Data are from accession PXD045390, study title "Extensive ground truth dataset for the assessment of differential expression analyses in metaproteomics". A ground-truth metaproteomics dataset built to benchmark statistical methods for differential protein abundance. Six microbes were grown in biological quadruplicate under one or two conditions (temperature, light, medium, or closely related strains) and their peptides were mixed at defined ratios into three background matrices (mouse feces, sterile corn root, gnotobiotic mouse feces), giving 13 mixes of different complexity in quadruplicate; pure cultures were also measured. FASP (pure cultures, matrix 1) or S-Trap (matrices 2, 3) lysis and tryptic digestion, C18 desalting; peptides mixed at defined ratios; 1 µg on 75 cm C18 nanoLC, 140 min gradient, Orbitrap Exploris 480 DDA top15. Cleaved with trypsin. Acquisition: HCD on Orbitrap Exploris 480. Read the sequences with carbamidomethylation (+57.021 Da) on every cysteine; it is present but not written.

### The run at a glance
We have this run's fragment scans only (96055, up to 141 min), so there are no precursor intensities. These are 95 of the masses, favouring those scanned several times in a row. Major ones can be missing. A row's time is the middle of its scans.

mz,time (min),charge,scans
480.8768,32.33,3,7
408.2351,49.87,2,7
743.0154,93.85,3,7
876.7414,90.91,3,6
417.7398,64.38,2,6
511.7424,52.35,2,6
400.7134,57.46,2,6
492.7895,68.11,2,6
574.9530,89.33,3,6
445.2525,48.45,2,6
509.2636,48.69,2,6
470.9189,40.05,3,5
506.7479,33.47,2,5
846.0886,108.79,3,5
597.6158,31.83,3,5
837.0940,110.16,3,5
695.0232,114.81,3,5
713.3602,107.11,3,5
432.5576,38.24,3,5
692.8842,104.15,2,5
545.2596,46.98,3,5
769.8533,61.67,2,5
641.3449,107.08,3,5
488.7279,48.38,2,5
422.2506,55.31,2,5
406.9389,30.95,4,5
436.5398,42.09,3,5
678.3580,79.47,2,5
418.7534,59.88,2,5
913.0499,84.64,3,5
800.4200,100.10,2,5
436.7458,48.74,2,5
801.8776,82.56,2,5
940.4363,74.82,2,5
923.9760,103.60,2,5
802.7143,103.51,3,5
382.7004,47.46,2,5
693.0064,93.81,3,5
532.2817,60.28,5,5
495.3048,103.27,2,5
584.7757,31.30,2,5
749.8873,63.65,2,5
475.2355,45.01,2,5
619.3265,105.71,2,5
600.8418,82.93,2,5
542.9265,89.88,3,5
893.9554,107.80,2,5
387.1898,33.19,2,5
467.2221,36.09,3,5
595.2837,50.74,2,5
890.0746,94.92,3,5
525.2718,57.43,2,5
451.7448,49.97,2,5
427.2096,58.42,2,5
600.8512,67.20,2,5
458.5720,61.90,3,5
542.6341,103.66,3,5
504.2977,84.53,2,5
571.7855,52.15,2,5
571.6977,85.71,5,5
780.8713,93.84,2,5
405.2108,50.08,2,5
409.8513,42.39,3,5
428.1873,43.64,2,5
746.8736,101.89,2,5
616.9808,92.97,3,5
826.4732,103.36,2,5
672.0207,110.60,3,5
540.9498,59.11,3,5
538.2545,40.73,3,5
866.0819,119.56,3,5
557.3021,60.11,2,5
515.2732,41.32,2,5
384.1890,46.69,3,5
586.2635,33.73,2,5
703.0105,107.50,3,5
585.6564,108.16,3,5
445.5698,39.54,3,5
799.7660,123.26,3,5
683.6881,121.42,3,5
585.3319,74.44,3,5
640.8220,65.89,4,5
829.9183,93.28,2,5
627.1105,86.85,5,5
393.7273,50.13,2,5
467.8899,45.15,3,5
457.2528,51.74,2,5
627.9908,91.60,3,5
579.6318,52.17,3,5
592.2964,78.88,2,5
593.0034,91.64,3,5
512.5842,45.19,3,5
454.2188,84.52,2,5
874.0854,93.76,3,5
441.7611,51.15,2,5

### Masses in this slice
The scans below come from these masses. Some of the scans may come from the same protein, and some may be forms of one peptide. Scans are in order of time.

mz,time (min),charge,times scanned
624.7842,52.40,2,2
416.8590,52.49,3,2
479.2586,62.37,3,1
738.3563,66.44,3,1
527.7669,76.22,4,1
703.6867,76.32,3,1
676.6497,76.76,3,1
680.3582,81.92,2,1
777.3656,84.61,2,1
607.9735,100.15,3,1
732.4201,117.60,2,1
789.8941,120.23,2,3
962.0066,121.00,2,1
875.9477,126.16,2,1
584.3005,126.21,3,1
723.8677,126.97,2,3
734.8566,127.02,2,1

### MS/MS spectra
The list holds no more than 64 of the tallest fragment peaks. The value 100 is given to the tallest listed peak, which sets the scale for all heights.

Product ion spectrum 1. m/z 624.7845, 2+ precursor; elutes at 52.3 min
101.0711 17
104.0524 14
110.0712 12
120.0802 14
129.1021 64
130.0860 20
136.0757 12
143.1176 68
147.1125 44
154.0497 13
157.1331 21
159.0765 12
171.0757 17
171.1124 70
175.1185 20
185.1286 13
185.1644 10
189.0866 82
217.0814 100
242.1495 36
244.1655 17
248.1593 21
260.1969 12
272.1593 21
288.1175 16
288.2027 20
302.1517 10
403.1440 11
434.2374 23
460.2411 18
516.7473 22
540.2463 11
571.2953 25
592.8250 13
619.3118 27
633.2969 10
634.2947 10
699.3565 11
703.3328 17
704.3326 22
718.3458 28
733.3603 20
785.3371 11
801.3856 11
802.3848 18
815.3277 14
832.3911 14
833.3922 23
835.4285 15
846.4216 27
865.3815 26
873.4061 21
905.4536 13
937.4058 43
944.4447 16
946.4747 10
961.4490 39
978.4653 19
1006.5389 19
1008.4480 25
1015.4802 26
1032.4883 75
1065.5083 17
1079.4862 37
Hits:
1. SEADFQHWTK - confident, 99%
Matched peaks: 217.0814 is b2, 189.0866 is a2, 1032.4883 is y8, 129.1021 is y1-H2O, 147.1125 is y1, 961.4490 is y7, 846.4216 is y6, 571.2953 is y4, 434.2374 is y3, 516.7473 is y8++, 248.1593 is y2, 130.0860 is y1-NH3, 101.0711 is Imm-Q, 288.1175 is b3, 815.3277 is b7, 120.0802 is Imm-F, 110.0712 is Imm-H, 403.1440 is b4, 699.3565 is y5
Another precursor seems to contribute: VAMIQAGSGAADR (2+, m/z 623.81): 171.1124 is b2, 175.1185 is y1, 302.1517 is b3, 633.2969 is y7, 704.3326 is y8, 832.3911 is y9

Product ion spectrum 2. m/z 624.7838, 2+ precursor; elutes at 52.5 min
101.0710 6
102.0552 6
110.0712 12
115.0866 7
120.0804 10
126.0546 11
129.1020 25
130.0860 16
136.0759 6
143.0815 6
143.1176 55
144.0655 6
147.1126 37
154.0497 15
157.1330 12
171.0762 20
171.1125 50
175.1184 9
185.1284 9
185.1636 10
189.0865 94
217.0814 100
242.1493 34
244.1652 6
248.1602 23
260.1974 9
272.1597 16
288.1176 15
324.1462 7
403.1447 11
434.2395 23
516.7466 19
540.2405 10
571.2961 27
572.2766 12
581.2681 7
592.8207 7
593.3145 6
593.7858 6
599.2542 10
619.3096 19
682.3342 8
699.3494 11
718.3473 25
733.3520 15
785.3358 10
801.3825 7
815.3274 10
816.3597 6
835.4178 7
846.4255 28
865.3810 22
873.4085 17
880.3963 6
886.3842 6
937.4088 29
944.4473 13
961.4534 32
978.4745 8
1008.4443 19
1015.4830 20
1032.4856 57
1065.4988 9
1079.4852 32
The same precursor as scan 1 and at about the same time. Recurring here: scan 1's y2, y3, y4, y5, y6, y7, y8 and y8++.
Hits:
1. SEADFQHWTK - confident, 99%
Matched peaks: 217.0814 is b2, 189.0865 is a2, 1032.4856 is y8, 147.1126 is y1, 961.4534 is y7, 846.4255 is y6, 571.2961 is y4, 129.1020 is y1-H2O, 248.1602 is y2, 434.2395 is y3, 516.7466 is y8++, 130.0860 is y1-NH3, 288.1176 is b3, 110.0712 is Imm-H, 699.3494 is y5, 403.1447 is b4, 120.0804 is Imm-F, 815.3274 is b7, 682.3342 is y5-NH3, 324.1462 is HW internal, 581.2681 is y9++, 101.0710 is Imm-Q, 102.0552 is Imm-E

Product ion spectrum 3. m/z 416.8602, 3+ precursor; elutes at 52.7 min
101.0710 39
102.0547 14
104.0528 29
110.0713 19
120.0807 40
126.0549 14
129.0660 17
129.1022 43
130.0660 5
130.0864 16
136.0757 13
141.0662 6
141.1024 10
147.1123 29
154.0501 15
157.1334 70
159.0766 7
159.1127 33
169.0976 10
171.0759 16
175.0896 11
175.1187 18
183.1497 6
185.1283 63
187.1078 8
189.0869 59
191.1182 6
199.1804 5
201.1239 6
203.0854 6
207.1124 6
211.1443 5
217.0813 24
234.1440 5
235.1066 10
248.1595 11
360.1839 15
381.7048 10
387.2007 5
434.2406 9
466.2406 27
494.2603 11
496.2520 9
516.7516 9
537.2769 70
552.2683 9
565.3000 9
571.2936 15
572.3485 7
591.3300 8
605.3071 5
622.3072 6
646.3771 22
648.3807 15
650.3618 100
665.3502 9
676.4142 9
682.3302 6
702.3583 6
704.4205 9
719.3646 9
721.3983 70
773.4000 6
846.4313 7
The same neutral mass as scan 1, at another charge and at about the same time. Recurring here: that scan's b2, y1, y2, y3, y4, y6 and y8++.
Hits:
1. SEADFQHWTK - confident, 99%
Matched peaks: 189.0869 is a2, 129.1022 is y1-H2O, 120.0807 is Imm-F, 101.0710 is Imm-Q, 147.1123 is y1, 217.0813 is b2, 110.0713 is Imm-H, 130.0864 is y1-NH3, 571.2936 is y4, 102.0547 is Imm-E, 248.1595 is y2, 434.2406 is y3, 516.7516 is y8++, 846.4313 is y6, 682.3302 is y5-NH3

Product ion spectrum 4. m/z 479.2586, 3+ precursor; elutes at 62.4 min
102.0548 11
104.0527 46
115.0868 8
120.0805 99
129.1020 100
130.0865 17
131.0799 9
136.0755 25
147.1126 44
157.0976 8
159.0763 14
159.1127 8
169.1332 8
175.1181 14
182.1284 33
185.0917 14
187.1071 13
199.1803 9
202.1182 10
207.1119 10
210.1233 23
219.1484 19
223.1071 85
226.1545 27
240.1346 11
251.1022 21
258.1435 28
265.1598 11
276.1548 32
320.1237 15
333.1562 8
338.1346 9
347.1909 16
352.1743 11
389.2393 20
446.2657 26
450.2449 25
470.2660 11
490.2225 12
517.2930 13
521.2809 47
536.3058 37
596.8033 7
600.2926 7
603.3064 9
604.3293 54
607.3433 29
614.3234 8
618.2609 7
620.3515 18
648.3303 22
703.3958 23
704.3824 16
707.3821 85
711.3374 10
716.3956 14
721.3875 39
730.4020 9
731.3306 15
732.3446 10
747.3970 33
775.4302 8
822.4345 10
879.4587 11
Hits:
1. PKPSFGTNAFIEK - probable, 90%
Matched peaks: 129.1020 is y1-H2O, 120.0805 is Imm-F, 147.1126 is y1, 721.3875 is y6, 536.3058 is y4, 276.1548 is y2, 607.3433 is y5, 258.1435 is y2-H2O, 226.1545 is b2, 389.2393 is y3, 130.0865 is y1-NH3, 102.0548 is Imm-E, 879.4587 is y8, 822.4345 is y7, 614.3234 is b6, 333.1562 is NAF internal, 596.8033 is y11-H2O++
Another precursor seems to contribute: SYSVAGFAR (2+, m/z 479.24): 175.1181 is y1, 251.1022 is b2, 338.1346 is b3, 450.2449 is y4, 521.2809 is y5, 620.3515 is y6, 707.3821 is y7

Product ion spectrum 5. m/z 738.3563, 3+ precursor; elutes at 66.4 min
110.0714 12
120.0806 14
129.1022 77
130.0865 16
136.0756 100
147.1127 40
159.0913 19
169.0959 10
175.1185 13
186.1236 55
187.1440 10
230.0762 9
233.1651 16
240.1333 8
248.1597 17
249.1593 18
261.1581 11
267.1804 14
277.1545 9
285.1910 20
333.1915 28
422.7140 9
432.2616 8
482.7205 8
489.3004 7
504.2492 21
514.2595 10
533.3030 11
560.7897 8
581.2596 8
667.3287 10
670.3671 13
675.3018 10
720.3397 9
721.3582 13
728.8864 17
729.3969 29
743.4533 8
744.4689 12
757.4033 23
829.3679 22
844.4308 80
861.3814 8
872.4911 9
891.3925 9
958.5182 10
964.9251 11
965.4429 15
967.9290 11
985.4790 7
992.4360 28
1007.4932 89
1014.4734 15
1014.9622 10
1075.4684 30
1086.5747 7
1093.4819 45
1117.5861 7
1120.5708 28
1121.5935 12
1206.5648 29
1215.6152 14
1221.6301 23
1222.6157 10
Hits:
1. GKVNDEEGYTLYSSHTVWK - confident, 99%
Matched peaks: 136.0756 is Imm-Y, 1007.4932 is y8, 844.4308 is y7, 129.1022 is y1-H2O, 186.1236 is b2, 1093.4819 is b10, 147.1127 is y1, 1075.4684 is b10-H2O, 1206.5648 is b11, 1120.5708 is y9, 333.1915 is y2, 992.4360 is b9, 1221.6301 is y10, 757.4033 is y6, 829.3679 is b8, 504.2492 is y8++, 285.1910 is b3, 159.0913 is Imm-W, 249.1593 is LY-CO internal, 130.0865 is y1-NH3, 1014.4734 is y17++, 267.1804 is b3-H2O, 670.3671 is y5, 721.3582 is y12++, 110.0714 is Imm-H, 964.9251 is y16++, 533.3030 is y4, 169.0959 is b2-NH3, 514.2595 is b5, 277.1545 is LY internal, 230.0762 is ND internal, 891.3925 is b16++, 422.7140 is y7++, 560.7897 is y9++, 432.2616 is y3

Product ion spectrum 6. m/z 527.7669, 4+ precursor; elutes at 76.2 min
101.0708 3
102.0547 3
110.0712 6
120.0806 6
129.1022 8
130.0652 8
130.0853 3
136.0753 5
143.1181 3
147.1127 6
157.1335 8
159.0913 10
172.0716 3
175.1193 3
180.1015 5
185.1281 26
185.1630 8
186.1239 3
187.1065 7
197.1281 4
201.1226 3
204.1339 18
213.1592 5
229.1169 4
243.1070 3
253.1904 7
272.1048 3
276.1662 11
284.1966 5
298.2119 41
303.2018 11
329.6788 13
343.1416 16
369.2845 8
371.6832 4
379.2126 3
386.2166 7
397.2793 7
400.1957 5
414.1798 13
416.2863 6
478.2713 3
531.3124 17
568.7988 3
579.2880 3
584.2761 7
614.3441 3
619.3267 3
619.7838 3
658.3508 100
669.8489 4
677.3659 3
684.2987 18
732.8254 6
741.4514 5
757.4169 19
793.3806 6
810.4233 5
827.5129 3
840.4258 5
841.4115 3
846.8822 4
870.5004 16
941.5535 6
Hits:
1. ADRGPSWTTHEEPLDLVGK - confident, 99%
Matched peaks: 684.2987 is b12++, 204.1339 is y2, 531.3124 is y5, 870.5004 is y8, 303.2018 is y3, 159.0913 is Imm-W, 129.1022 is y1-H2O, 584.2761 is b6, 187.1065 is y2-NH3, 732.8254 is b13++, 110.0712 is Imm-H, 416.2863 is y4, 147.1127 is y1, 741.4514 is y7, 400.1957 is b4, 669.8489 is y12++, 846.8822 is b15++, 619.7838 is b11++, 130.0853 is y1-NH3, 186.1239 is y2-H2O, 568.7988 is y10++, 102.0547 is Imm-E, 619.3267 is y11++
Another precursor seems to contribute: IAIVPVADTR (2+, m/z 527.82): 175.1193 is y1, 185.1281 is b2, 276.1662 is y2, 298.2119 is b3, 397.2793 is b4, 658.3508 is y6, 757.4169 is y7

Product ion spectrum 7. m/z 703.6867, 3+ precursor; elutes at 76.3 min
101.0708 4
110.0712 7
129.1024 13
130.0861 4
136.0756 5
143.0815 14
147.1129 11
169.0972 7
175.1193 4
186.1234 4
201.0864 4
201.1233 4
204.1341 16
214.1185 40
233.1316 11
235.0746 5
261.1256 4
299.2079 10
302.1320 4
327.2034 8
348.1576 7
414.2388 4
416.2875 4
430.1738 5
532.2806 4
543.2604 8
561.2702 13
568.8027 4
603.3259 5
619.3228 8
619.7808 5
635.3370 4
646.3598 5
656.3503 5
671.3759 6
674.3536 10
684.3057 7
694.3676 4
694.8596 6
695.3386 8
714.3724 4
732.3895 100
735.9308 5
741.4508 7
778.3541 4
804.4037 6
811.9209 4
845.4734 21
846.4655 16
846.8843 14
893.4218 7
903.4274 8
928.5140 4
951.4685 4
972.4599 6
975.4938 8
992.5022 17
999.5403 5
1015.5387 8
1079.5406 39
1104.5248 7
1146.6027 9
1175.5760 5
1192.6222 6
Hits:
1. ADRGPSWTTHEEPLDLVGK at M+1 - confident, 99%
Matched peaks: 204.1341 is y2, 846.8843 is b15++, 129.1024 is y1-H2O, 147.1129 is y1, 903.4274 is b16++, 619.3228 is y11++, 110.0712 is Imm-H, 684.3057 is b12++, 741.4508 is y7, 972.4599 is b9, 999.5403 is y9, 619.7808 is b11++, 416.2875 is y4, 568.8027 is y10++, 130.0861 is y1-NH3, 186.1234 is y2-H2O

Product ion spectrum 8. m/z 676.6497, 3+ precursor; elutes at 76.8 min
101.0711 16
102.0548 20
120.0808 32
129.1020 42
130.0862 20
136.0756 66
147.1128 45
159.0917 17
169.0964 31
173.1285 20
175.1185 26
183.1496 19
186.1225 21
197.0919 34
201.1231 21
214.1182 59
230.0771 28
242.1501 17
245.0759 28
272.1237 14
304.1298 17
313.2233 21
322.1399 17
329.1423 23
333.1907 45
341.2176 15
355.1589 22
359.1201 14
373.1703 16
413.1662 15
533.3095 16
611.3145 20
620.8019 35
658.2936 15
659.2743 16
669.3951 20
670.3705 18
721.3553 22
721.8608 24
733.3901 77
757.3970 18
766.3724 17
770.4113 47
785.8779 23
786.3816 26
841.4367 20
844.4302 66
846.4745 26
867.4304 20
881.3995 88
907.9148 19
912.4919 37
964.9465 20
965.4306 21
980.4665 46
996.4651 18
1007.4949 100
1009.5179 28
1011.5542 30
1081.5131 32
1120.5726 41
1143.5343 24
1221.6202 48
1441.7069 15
Against scan 5, this peptide measures about 185.12 Da lighter. Recurring here: scan 5's y5, y6, y7, y8, y9, y10, y12++ and y16++. Moved by the same mass: that scan's b5 to 329.1423 (b3 here).
Hits:
1. VNDEEGYTLYSSHTVWK - confident, 99%
Matched peaks: 1007.4949 is y8, 136.0756 is Imm-Y, 844.4302 is y7, 214.1182 is b2, 1221.6202 is y10, 333.1907 is y2, 147.1128 is y1, 129.1020 is y1-H2O, 1120.5726 is y9, 197.0919 is b2-NH3, 245.0759 is DE internal, 230.0771 is ND internal, 786.3816 is y13++ isotope, 721.8608 is y12++ isotope, 329.1423 is b3, 785.8779 is y13++, 721.3553 is y12++, 201.1231 is TV internal, 186.1225 is a2, 173.1285 is TV-CO internal, 130.0862 is y1-NH3, 102.0548 is Imm-E, 611.3145 is y10++, 964.9465 is y16++, 907.9148 is y15++, 670.3705 is y5, 757.3970 is y6, 159.0917 is Imm-W, 304.1298 is GYT-H2O internal, 322.1399 is GYT internal, 533.3095 is y4, 1441.7069 is y12, 359.1201 is NDE internal

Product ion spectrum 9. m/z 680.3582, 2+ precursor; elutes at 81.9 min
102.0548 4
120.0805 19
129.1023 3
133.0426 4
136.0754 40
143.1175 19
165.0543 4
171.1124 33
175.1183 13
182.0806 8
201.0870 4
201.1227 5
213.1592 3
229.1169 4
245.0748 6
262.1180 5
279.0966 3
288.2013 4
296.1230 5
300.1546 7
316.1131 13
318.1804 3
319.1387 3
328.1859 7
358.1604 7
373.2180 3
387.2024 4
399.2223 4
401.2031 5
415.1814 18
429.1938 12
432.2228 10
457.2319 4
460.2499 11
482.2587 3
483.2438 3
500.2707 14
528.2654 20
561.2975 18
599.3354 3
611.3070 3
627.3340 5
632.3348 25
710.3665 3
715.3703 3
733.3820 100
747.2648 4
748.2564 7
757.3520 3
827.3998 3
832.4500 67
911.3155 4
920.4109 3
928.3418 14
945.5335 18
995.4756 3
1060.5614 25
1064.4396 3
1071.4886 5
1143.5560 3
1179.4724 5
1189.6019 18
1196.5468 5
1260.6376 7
Hits:
1. VAEDLVTATGLDR - confident, 99%
Matched peaks: 733.3820 is y7, 832.4500 is y8, 171.1124 is b2, 1060.5614 is y10, 632.3348 is y6, 528.2654 is b5, 143.1175 is a2, 561.2975 is y5, 1189.6019 is y11, 945.5335 is y9, 415.1814 is b4, 500.2707 is a5, 175.1183 is y1, 316.1131 is AED internal, 429.1938 is AEDL internal, 460.2499 is y4, 300.1546 is b3, 328.1859 is DLV internal, 358.1604 is EDL internal, 1260.6376 is y12, 245.0748 is ED internal, 627.3340 is b6, 201.1227 is VT internal, 102.0548 is Imm-E, 201.0870 is AE internal, 229.1169 is DL internal, 213.1592 is LV internal, 710.3665 is b7-H2O, 715.3703 is y7-H2O, 599.3354 is a6
Another precursor seems to contribute: LGFNPGSGSSCNY (2+, m/z 680.28): 182.0806 is y1, 296.1230 is y2, 318.1804 is b3, 432.2228 is b4, 928.3418 is y9, 1064.4396 is b11

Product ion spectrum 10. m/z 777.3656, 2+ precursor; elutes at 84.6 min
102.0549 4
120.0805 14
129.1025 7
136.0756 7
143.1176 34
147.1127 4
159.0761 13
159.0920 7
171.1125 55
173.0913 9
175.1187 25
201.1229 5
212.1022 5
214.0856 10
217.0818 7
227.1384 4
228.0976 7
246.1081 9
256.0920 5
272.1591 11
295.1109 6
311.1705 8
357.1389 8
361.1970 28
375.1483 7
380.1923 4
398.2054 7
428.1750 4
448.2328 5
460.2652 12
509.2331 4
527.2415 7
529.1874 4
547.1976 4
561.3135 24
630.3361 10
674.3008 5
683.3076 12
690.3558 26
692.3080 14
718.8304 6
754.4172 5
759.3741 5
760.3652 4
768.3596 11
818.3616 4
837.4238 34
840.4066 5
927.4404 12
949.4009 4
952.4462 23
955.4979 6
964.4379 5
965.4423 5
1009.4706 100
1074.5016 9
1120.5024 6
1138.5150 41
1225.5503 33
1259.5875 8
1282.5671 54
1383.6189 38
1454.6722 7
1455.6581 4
Hits:
1. VATGSEGDFETVWR - confident, 99%
Matched peaks: 1009.4706 is y8, 171.1125 is b2, 1282.5671 is y11, 1138.5150 is y9, 1383.6189 is y12, 837.4238 is y6, 143.1176 is a2, 1225.5503 is y10, 361.1970 is y2, 690.3558 is y5, 175.1187 is y1, 561.3135 is y4, 952.4462 is y7, 692.3080 is y12++, 120.0805 is Imm-F, 159.0761 is TG internal, 460.2652 is y3, 683.3076 is y12-H2O++, 272.1591 is b3, 768.3596 is prec-H2O++, 173.0913 is AT internal, 246.1081 is TGS internal, 311.1705 is b4-H2O, 375.1483 is TGSE internal, 217.0818 is SE internal, 228.0976 is TGS-H2O internal, 159.0920 is Imm-W, 398.2054 is b5-H2O, 527.2415 is b6-H2O, 1120.5024 is y9-H2O, 718.8304 is y13-H2O++, 201.1229 is TV internal, 102.0549 is Imm-E

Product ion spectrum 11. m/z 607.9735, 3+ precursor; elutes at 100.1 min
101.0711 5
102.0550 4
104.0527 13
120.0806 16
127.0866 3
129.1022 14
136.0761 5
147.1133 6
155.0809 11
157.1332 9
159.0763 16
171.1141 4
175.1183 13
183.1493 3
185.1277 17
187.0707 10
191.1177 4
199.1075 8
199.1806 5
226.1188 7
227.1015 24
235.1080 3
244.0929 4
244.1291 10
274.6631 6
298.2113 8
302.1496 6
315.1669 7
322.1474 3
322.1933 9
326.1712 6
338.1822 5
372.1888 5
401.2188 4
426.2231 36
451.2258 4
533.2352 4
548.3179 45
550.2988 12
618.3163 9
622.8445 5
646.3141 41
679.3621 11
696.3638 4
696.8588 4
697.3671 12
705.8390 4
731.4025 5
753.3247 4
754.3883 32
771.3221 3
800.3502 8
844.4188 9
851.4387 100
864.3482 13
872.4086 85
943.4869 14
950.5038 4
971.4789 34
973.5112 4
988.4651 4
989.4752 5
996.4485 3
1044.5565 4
Hits:
1. SRDSSLPEVPGFVEFR - confident, 99%
Matched peaks: 851.4387 is y7, 872.4086 is b8, 646.3141 is b6, 426.2231 is y7++, 971.4789 is b9, 754.3883 is y6, 227.1015 is PE internal, 120.0806 is Imm-F, 943.4869 is a9, 175.1183 is y1, 697.3671 is y5, 550.2988 is y4, 679.3621 is y5-H2O, 155.0809 is PG internal, 844.4188 is a8, 618.3163 is a6, 199.1075 is PE-CO internal, 226.1188 is y3++, 326.1712 is PEV internal, 302.1496 is PGF internal, 372.1888 is b7++, 401.2188 is VPGF internal, 533.2352 is b5, 102.0550 is Imm-E, 451.2258 is y3, 950.5038 is y8, 127.0866 is PG-CO internal

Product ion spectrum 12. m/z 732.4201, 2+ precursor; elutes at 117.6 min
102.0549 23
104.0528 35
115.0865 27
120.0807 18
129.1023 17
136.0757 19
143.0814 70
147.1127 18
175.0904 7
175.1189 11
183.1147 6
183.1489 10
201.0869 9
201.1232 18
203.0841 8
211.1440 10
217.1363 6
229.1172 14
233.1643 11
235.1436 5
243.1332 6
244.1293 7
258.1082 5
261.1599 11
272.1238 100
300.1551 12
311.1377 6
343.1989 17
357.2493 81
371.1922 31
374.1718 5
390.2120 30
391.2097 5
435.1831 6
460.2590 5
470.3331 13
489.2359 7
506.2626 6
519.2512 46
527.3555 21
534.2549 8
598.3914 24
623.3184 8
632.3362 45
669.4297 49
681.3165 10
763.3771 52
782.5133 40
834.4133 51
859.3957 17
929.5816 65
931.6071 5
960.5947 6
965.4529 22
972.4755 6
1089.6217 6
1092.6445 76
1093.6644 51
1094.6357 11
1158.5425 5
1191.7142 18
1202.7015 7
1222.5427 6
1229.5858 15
Hits:
1. AAEVYFIAAGLPLK at M+1 - confident, 99%
Matched peaks: 272.1238 is b3, 357.2493 is y3, 1092.6445 is y10, 143.0814 is b2, 929.5816 is y9, 669.4297 is y7, 782.5133 is y8, 371.1922 is b4, 115.0865 is a2, 598.3914 is y6, 102.0549 is Imm-E, 527.3555 is y5, 136.0757 is Imm-Y, 147.1127 is y1, 201.1232 is EV-CO internal, 1191.7142 is y11, 120.0807 is Imm-F, 343.1989 is a4, 129.1023 is y1-H2O, 229.1172 is EV internal, 470.3331 is y4, 300.1551 is AEV internal, 233.1643 is FI-CO internal, 261.1599 is FI internal, 183.1489 is LP-CO internal, 211.1440 is LP internal, 201.0869 is AE internal, 534.2549 is b5, 244.1293 is a3, 506.2626 is a5, 311.1377 is YF internal

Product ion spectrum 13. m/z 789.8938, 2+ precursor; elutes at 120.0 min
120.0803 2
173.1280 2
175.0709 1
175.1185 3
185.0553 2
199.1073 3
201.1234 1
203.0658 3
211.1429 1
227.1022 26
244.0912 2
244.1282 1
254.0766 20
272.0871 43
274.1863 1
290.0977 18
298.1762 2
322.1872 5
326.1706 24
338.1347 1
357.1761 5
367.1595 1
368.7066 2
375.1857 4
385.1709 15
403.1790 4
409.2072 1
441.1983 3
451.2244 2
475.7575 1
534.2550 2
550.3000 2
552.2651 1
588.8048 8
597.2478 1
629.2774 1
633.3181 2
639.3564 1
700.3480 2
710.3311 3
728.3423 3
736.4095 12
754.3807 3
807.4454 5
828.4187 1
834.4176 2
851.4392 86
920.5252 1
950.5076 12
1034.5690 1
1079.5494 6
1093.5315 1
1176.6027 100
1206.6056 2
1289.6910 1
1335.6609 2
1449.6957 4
Compared with scan 11, the neutral mass is about 243.13 Da lighter. Recurring here: that scan's y1, y3, y4, y6, y7 and y8. Moved by the same mass: scan 11's b6 to 403.1790 (b4 here), b8 to 629.2774 (b6 here), b9 to 728.3423 (b7 here).
Hits:
1. DSSLPEVPGFVEFR - confident, 99%
Matched peaks: 1176.6027 is y10, 851.4392 is y7, 272.0871 is b3-H2O, 227.1022 is PE internal, 326.1706 is PEV internal, 290.0977 is b3, 385.1709 is b4-H2O, 950.5076 is y8, 588.8048 is y10++, 1079.5494 is y9, 322.1872 is y2, 403.1790 is b4, 375.1857 is a4, 203.0658 is b2, 754.3807 is y6, 710.3311 is b7-H2O, 199.1073 is PE-CO internal, 728.3423 is b7, 175.1185 is y1, 185.0553 is b2-H2O, 834.4176 is y7-NH3, 550.3000 is y4, 298.1762 is SLP internal, 173.1280 is SL-CO internal, 451.2244 is y3, 120.0803 is Imm-F, 700.3480 is a7, 629.2774 is b6, 175.0709 is a2, 475.7575 is y8++, 1289.6910 is y11, 211.1429 is LP internal, 201.1234 is SL internal

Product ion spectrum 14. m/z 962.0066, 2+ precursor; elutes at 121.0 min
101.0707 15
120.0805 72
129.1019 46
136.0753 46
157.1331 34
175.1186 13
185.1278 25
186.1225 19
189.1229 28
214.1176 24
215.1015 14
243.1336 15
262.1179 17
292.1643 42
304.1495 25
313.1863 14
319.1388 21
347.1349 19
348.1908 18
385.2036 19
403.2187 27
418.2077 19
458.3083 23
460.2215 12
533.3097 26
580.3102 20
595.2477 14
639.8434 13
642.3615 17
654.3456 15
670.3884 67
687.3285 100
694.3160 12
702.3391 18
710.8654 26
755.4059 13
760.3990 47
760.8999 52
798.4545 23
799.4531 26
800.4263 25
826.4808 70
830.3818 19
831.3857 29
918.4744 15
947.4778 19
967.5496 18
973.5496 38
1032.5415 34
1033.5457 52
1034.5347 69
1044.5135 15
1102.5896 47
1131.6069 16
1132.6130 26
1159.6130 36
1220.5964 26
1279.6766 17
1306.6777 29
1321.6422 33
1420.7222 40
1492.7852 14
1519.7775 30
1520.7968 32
Hits:
1. AIYKGPPVFEGFNVVDGI at M+1 - confident, 99%
Matched peaks: 120.0805 is Imm-F, 826.4808 is b8, 760.8999 is b14++ isotope, 760.3990 is b14++, 1102.5896 is b10, 136.0753 is Imm-Y, 1420.7222 is b13, 973.5496 is b9, 1159.6130 is b11, 157.1331 is a2, 1519.7775 is b14, 1306.6777 is b12, 189.1229 is y2, 403.2187 is y4, 710.8654 is b13++, 533.3097 is b5, 304.1495 is y3, 185.1278 is b2, 319.1388 is GFN internal, 580.3102 is b11++, 418.2077 is GFNV internal, 385.2036 is y4-H2O, 348.1908 is b3, 313.1863 is NVV internal

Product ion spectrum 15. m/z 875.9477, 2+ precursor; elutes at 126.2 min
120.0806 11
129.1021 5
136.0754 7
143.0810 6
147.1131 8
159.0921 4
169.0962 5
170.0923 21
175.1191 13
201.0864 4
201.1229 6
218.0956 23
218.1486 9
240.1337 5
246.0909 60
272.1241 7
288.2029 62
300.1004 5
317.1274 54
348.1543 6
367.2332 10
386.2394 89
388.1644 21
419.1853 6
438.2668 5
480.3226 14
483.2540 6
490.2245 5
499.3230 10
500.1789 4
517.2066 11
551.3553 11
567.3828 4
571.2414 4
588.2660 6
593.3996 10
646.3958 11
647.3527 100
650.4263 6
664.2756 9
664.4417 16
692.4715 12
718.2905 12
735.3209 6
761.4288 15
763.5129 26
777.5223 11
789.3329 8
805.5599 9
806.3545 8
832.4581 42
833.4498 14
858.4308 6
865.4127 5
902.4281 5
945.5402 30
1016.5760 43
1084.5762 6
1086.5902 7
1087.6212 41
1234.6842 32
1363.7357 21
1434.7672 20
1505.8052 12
Hits:
1. NMAAEFAALADFLPAAK - confident, 99%
Matched peaks: 386.2394 is y4, 246.0909 is b2, 317.1274 is b3, 1016.5760 is y10, 832.4581 is y8, 1087.6212 is y11, 1234.6842 is y12, 945.5402 is y9, 218.0956 is a2, 388.1644 is b4, 1363.7357 is y13, 1434.7672 is y14, 761.4288 is y7, 718.2905 is b7-NH3, 1505.8052 is y15, 517.2066 is b5, 120.0806 is Imm-F, 646.3958 is y6, 499.3230 is y5, 218.1486 is y2, 664.2756 is b6, 789.3329 is b8-NH3, 147.1131 is y1, 806.3545 is b8, 272.1241 is AAE internal, 201.1229 is y2-NH3, 735.3209 is b7, 348.1543 is AEF internal, 143.0810 is AA internal, 240.1337 is PAA internal, 300.1004 is b3-NH3, 169.0962 is PA internal, 129.1021 is y1-H2O, 500.1789 is b5-NH3, 201.0864 is AE internal

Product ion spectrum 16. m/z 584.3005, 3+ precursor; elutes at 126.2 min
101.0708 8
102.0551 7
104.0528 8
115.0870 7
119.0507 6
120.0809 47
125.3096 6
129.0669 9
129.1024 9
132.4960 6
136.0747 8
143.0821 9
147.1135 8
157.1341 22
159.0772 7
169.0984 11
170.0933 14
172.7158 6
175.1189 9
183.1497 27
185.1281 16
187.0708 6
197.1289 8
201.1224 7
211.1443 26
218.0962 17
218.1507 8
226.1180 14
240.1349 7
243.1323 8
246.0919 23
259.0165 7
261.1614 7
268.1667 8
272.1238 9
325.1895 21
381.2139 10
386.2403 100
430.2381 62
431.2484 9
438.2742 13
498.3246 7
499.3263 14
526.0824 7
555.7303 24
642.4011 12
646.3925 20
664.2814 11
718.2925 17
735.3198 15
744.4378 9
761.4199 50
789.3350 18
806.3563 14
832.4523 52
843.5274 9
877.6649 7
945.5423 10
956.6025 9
The same neutral mass as scan 15, in a different charge state and at about the same time. The peaks in common include scan 15's y1, y2, y4, y5, y6, y7, y8 and y9.
Hits:
1. NMAAEFAALADFLPAAK - confident, 99%
Matched peaks: 386.2403 is y4, 832.4523 is y8, 761.4199 is y7, 120.0809 is Imm-F, 183.1497 is LP-CO internal, 211.1443 is LP internal, 246.0919 is b2, 157.1341 is AL-CO internal, 646.3925 is y6, 789.3350 is b8-NH3, 218.0962 is a2, 718.2925 is b7-NH3, 185.1281 is AL internal, 735.3198 is b7, 806.3563 is b8, 499.3263 is y5, 664.2814 is b6, 169.0984 is PA internal, 945.5423 is y9, 381.2139 is y7++, 143.0821 is AA internal, 129.1024 is y1-H2O, 272.1238 is AAE internal, 147.1135 is y1, 218.1507 is y2, 104.0528 is Imm-M, 201.1224 is y2-NH3, 115.0870 is AA-CO internal, 240.1349 is PAA internal, 159.0772 is AD-CO internal, 261.1614 is FL internal, 102.0551 is Imm-E, 187.0708 is AD internal

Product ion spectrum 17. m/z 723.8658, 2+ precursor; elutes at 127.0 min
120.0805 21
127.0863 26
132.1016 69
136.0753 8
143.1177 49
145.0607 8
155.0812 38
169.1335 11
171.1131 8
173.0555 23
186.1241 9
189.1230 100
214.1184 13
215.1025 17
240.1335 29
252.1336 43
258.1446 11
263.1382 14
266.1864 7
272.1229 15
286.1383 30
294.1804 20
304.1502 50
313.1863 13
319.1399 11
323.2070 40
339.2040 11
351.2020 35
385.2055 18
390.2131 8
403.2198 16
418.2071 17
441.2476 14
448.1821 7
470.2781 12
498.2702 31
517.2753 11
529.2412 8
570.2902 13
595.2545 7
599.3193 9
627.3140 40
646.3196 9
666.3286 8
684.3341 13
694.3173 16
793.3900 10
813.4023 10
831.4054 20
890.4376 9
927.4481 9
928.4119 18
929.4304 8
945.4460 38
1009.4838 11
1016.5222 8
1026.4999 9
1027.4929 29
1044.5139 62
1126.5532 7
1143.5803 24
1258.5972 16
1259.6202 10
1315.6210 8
Hits:
1. GPPVFEGFNVVDGI - confident, 99%
Matched peaks: 189.1230 is y2, 132.1016 is y1, 1044.5139 is b10, 304.1502 is y3, 252.1336 is b3, 323.2070 is a4, 627.3140 is b6, 945.4460 is b9, 155.0812 is b2, 351.2020 is b4, 498.2702 is b5, 286.1383 is y3-H2O, 1027.4929 is b10-NH3, 127.0863 is a2, 1143.5803 is b11, 173.0555 is DG internal, 120.0805 is Imm-F, 831.4054 is b8, 294.1804 is PPV internal, 928.4119 is b9-NH3, 385.2055 is y4-H2O, 215.1025 is VD internal, 418.2071 is GFNV internal, 1258.5972 is b12, 403.2198 is y4, 272.1229 is VDG internal, 441.2476 is PPVF internal, 684.3341 is b7, 214.1184 is NV internal, 570.2902 is PPVFE internal, 313.1863 is NVV internal, 470.2781 is a5, 319.1399 is GFN internal, 186.1241 is NV-CO internal, 599.3193 is a6, 1026.4999 is b10-H2O, 1016.5222 is a10, 171.1131 is y2-H2O, 666.3286 is b7-H2O, 145.0607 is DG-CO internal, 1315.6210 is b13, 1126.5532 is b11-NH3, 448.1821 is EGFN internal

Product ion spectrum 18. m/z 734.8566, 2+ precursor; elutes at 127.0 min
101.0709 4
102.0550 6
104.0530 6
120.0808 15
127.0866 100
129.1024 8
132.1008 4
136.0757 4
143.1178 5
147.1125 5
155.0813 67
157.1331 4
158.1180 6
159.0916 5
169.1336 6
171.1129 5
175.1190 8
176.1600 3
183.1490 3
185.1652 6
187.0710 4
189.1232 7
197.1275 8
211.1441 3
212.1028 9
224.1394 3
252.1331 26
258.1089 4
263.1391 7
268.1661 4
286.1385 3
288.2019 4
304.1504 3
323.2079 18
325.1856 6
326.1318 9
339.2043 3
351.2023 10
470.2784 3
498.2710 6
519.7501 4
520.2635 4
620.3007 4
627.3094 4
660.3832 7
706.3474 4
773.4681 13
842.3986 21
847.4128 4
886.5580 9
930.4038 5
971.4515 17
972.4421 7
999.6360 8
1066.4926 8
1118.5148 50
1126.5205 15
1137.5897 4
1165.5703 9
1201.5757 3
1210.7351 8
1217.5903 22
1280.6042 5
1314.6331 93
Hits: none found

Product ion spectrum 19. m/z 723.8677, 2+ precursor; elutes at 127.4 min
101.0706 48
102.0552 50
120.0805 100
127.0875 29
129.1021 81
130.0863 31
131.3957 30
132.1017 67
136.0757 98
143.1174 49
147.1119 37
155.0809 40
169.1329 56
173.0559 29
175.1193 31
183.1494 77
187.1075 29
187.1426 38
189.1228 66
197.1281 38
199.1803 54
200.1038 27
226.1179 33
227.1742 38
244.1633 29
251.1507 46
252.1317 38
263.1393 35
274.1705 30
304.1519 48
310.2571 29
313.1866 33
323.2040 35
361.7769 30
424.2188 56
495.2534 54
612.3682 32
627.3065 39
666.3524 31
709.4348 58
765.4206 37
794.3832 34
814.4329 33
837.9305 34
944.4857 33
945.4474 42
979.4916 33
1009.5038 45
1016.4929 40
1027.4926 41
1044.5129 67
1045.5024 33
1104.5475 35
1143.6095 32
Same precursor as scan 17 and at about the same time. Shared peaks include scan 17's b2, b3, b6, b9, b10, y1, y2 and y3.
Hits:
1. GPPVFEGFNVVDGI - confident, 99%
Matched peaks: 120.0805 is Imm-F, 1044.5129 is b10, 132.1017 is y1, 189.1228 is y2, 102.0552 is Imm-E, 304.1519 is y3, 945.4474 is b9, 1027.4926 is b10-NH3, 155.0809 is b2, 627.3065 is b6, 252.1317 is b3, 313.1866 is NVV internal, 127.0875 is a2

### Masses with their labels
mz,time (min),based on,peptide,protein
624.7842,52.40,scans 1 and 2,SEADFQHWTK,ABM domain-containing protein (Q1MCZ9)
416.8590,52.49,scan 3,SEADFQHWTK,ABM domain-containing protein (Q1MCZ9)
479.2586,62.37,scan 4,PKPSFGTNAFIEK,-
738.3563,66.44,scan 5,GKVNDEEGYTLYSSHTVWK,ABM domain-containing protein (Q1MCZ9)
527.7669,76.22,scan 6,ADRGPSWTTHEEPLDLVGK,cobP
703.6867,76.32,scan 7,ADRGPSWTTHEEPLDLVGK at M+1,cobP
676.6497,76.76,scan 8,VNDEEGYTLYSSHTVWK,ABM domain-containing protein (Q1MCZ9)
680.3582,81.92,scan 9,VAEDLVTATGLDR,cobP
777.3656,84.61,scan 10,VATGSEGDFETVWR,ABM domain-containing protein (Q1MCZ9)
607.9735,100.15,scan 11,SRDSSLPEVPGFVEFR,ABM domain-containing protein (Q1MCZ9)
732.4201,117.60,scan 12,AAEVYFIAAGLPLK at M+1,cobP
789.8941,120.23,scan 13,DSSLPEVPGFVEFR,ABM domain-containing protein (Q1MCZ9)
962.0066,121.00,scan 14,AIYKGPPVFEGFNVVDGI at M+1,ABM domain-containing protein (Q1MCZ9)
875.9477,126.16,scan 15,NMAAEFAALADFLPAAK,cobP
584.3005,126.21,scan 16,NMAAEFAALADFLPAAK,cobP
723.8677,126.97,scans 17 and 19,GPPVFEGFNVVDGI,ABM domain-containing protein (Q1MCZ9)
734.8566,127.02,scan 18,unknown,-

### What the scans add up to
- Scans 1, 2, 3, 5, 8, 10, 11, 13, 14, 17 and 19: 8 peptides of ABM domain-containing protein (RL3691, Q1MCZ9, Rhizobium johnstonii). These scans cover residues 10-39, 43-71 and 87-104 of its 104 residues.
- Scans 6, 7, 9, 12, 15 and 16: 4 peptides of Bifunctional adenosylcobalamin biosynthesis protein (cobP, Q1MFF2, Rhizobium johnstonii). These scans cover residues 19-31, 53-71, 100-116 and 155-168 of its 171 residues.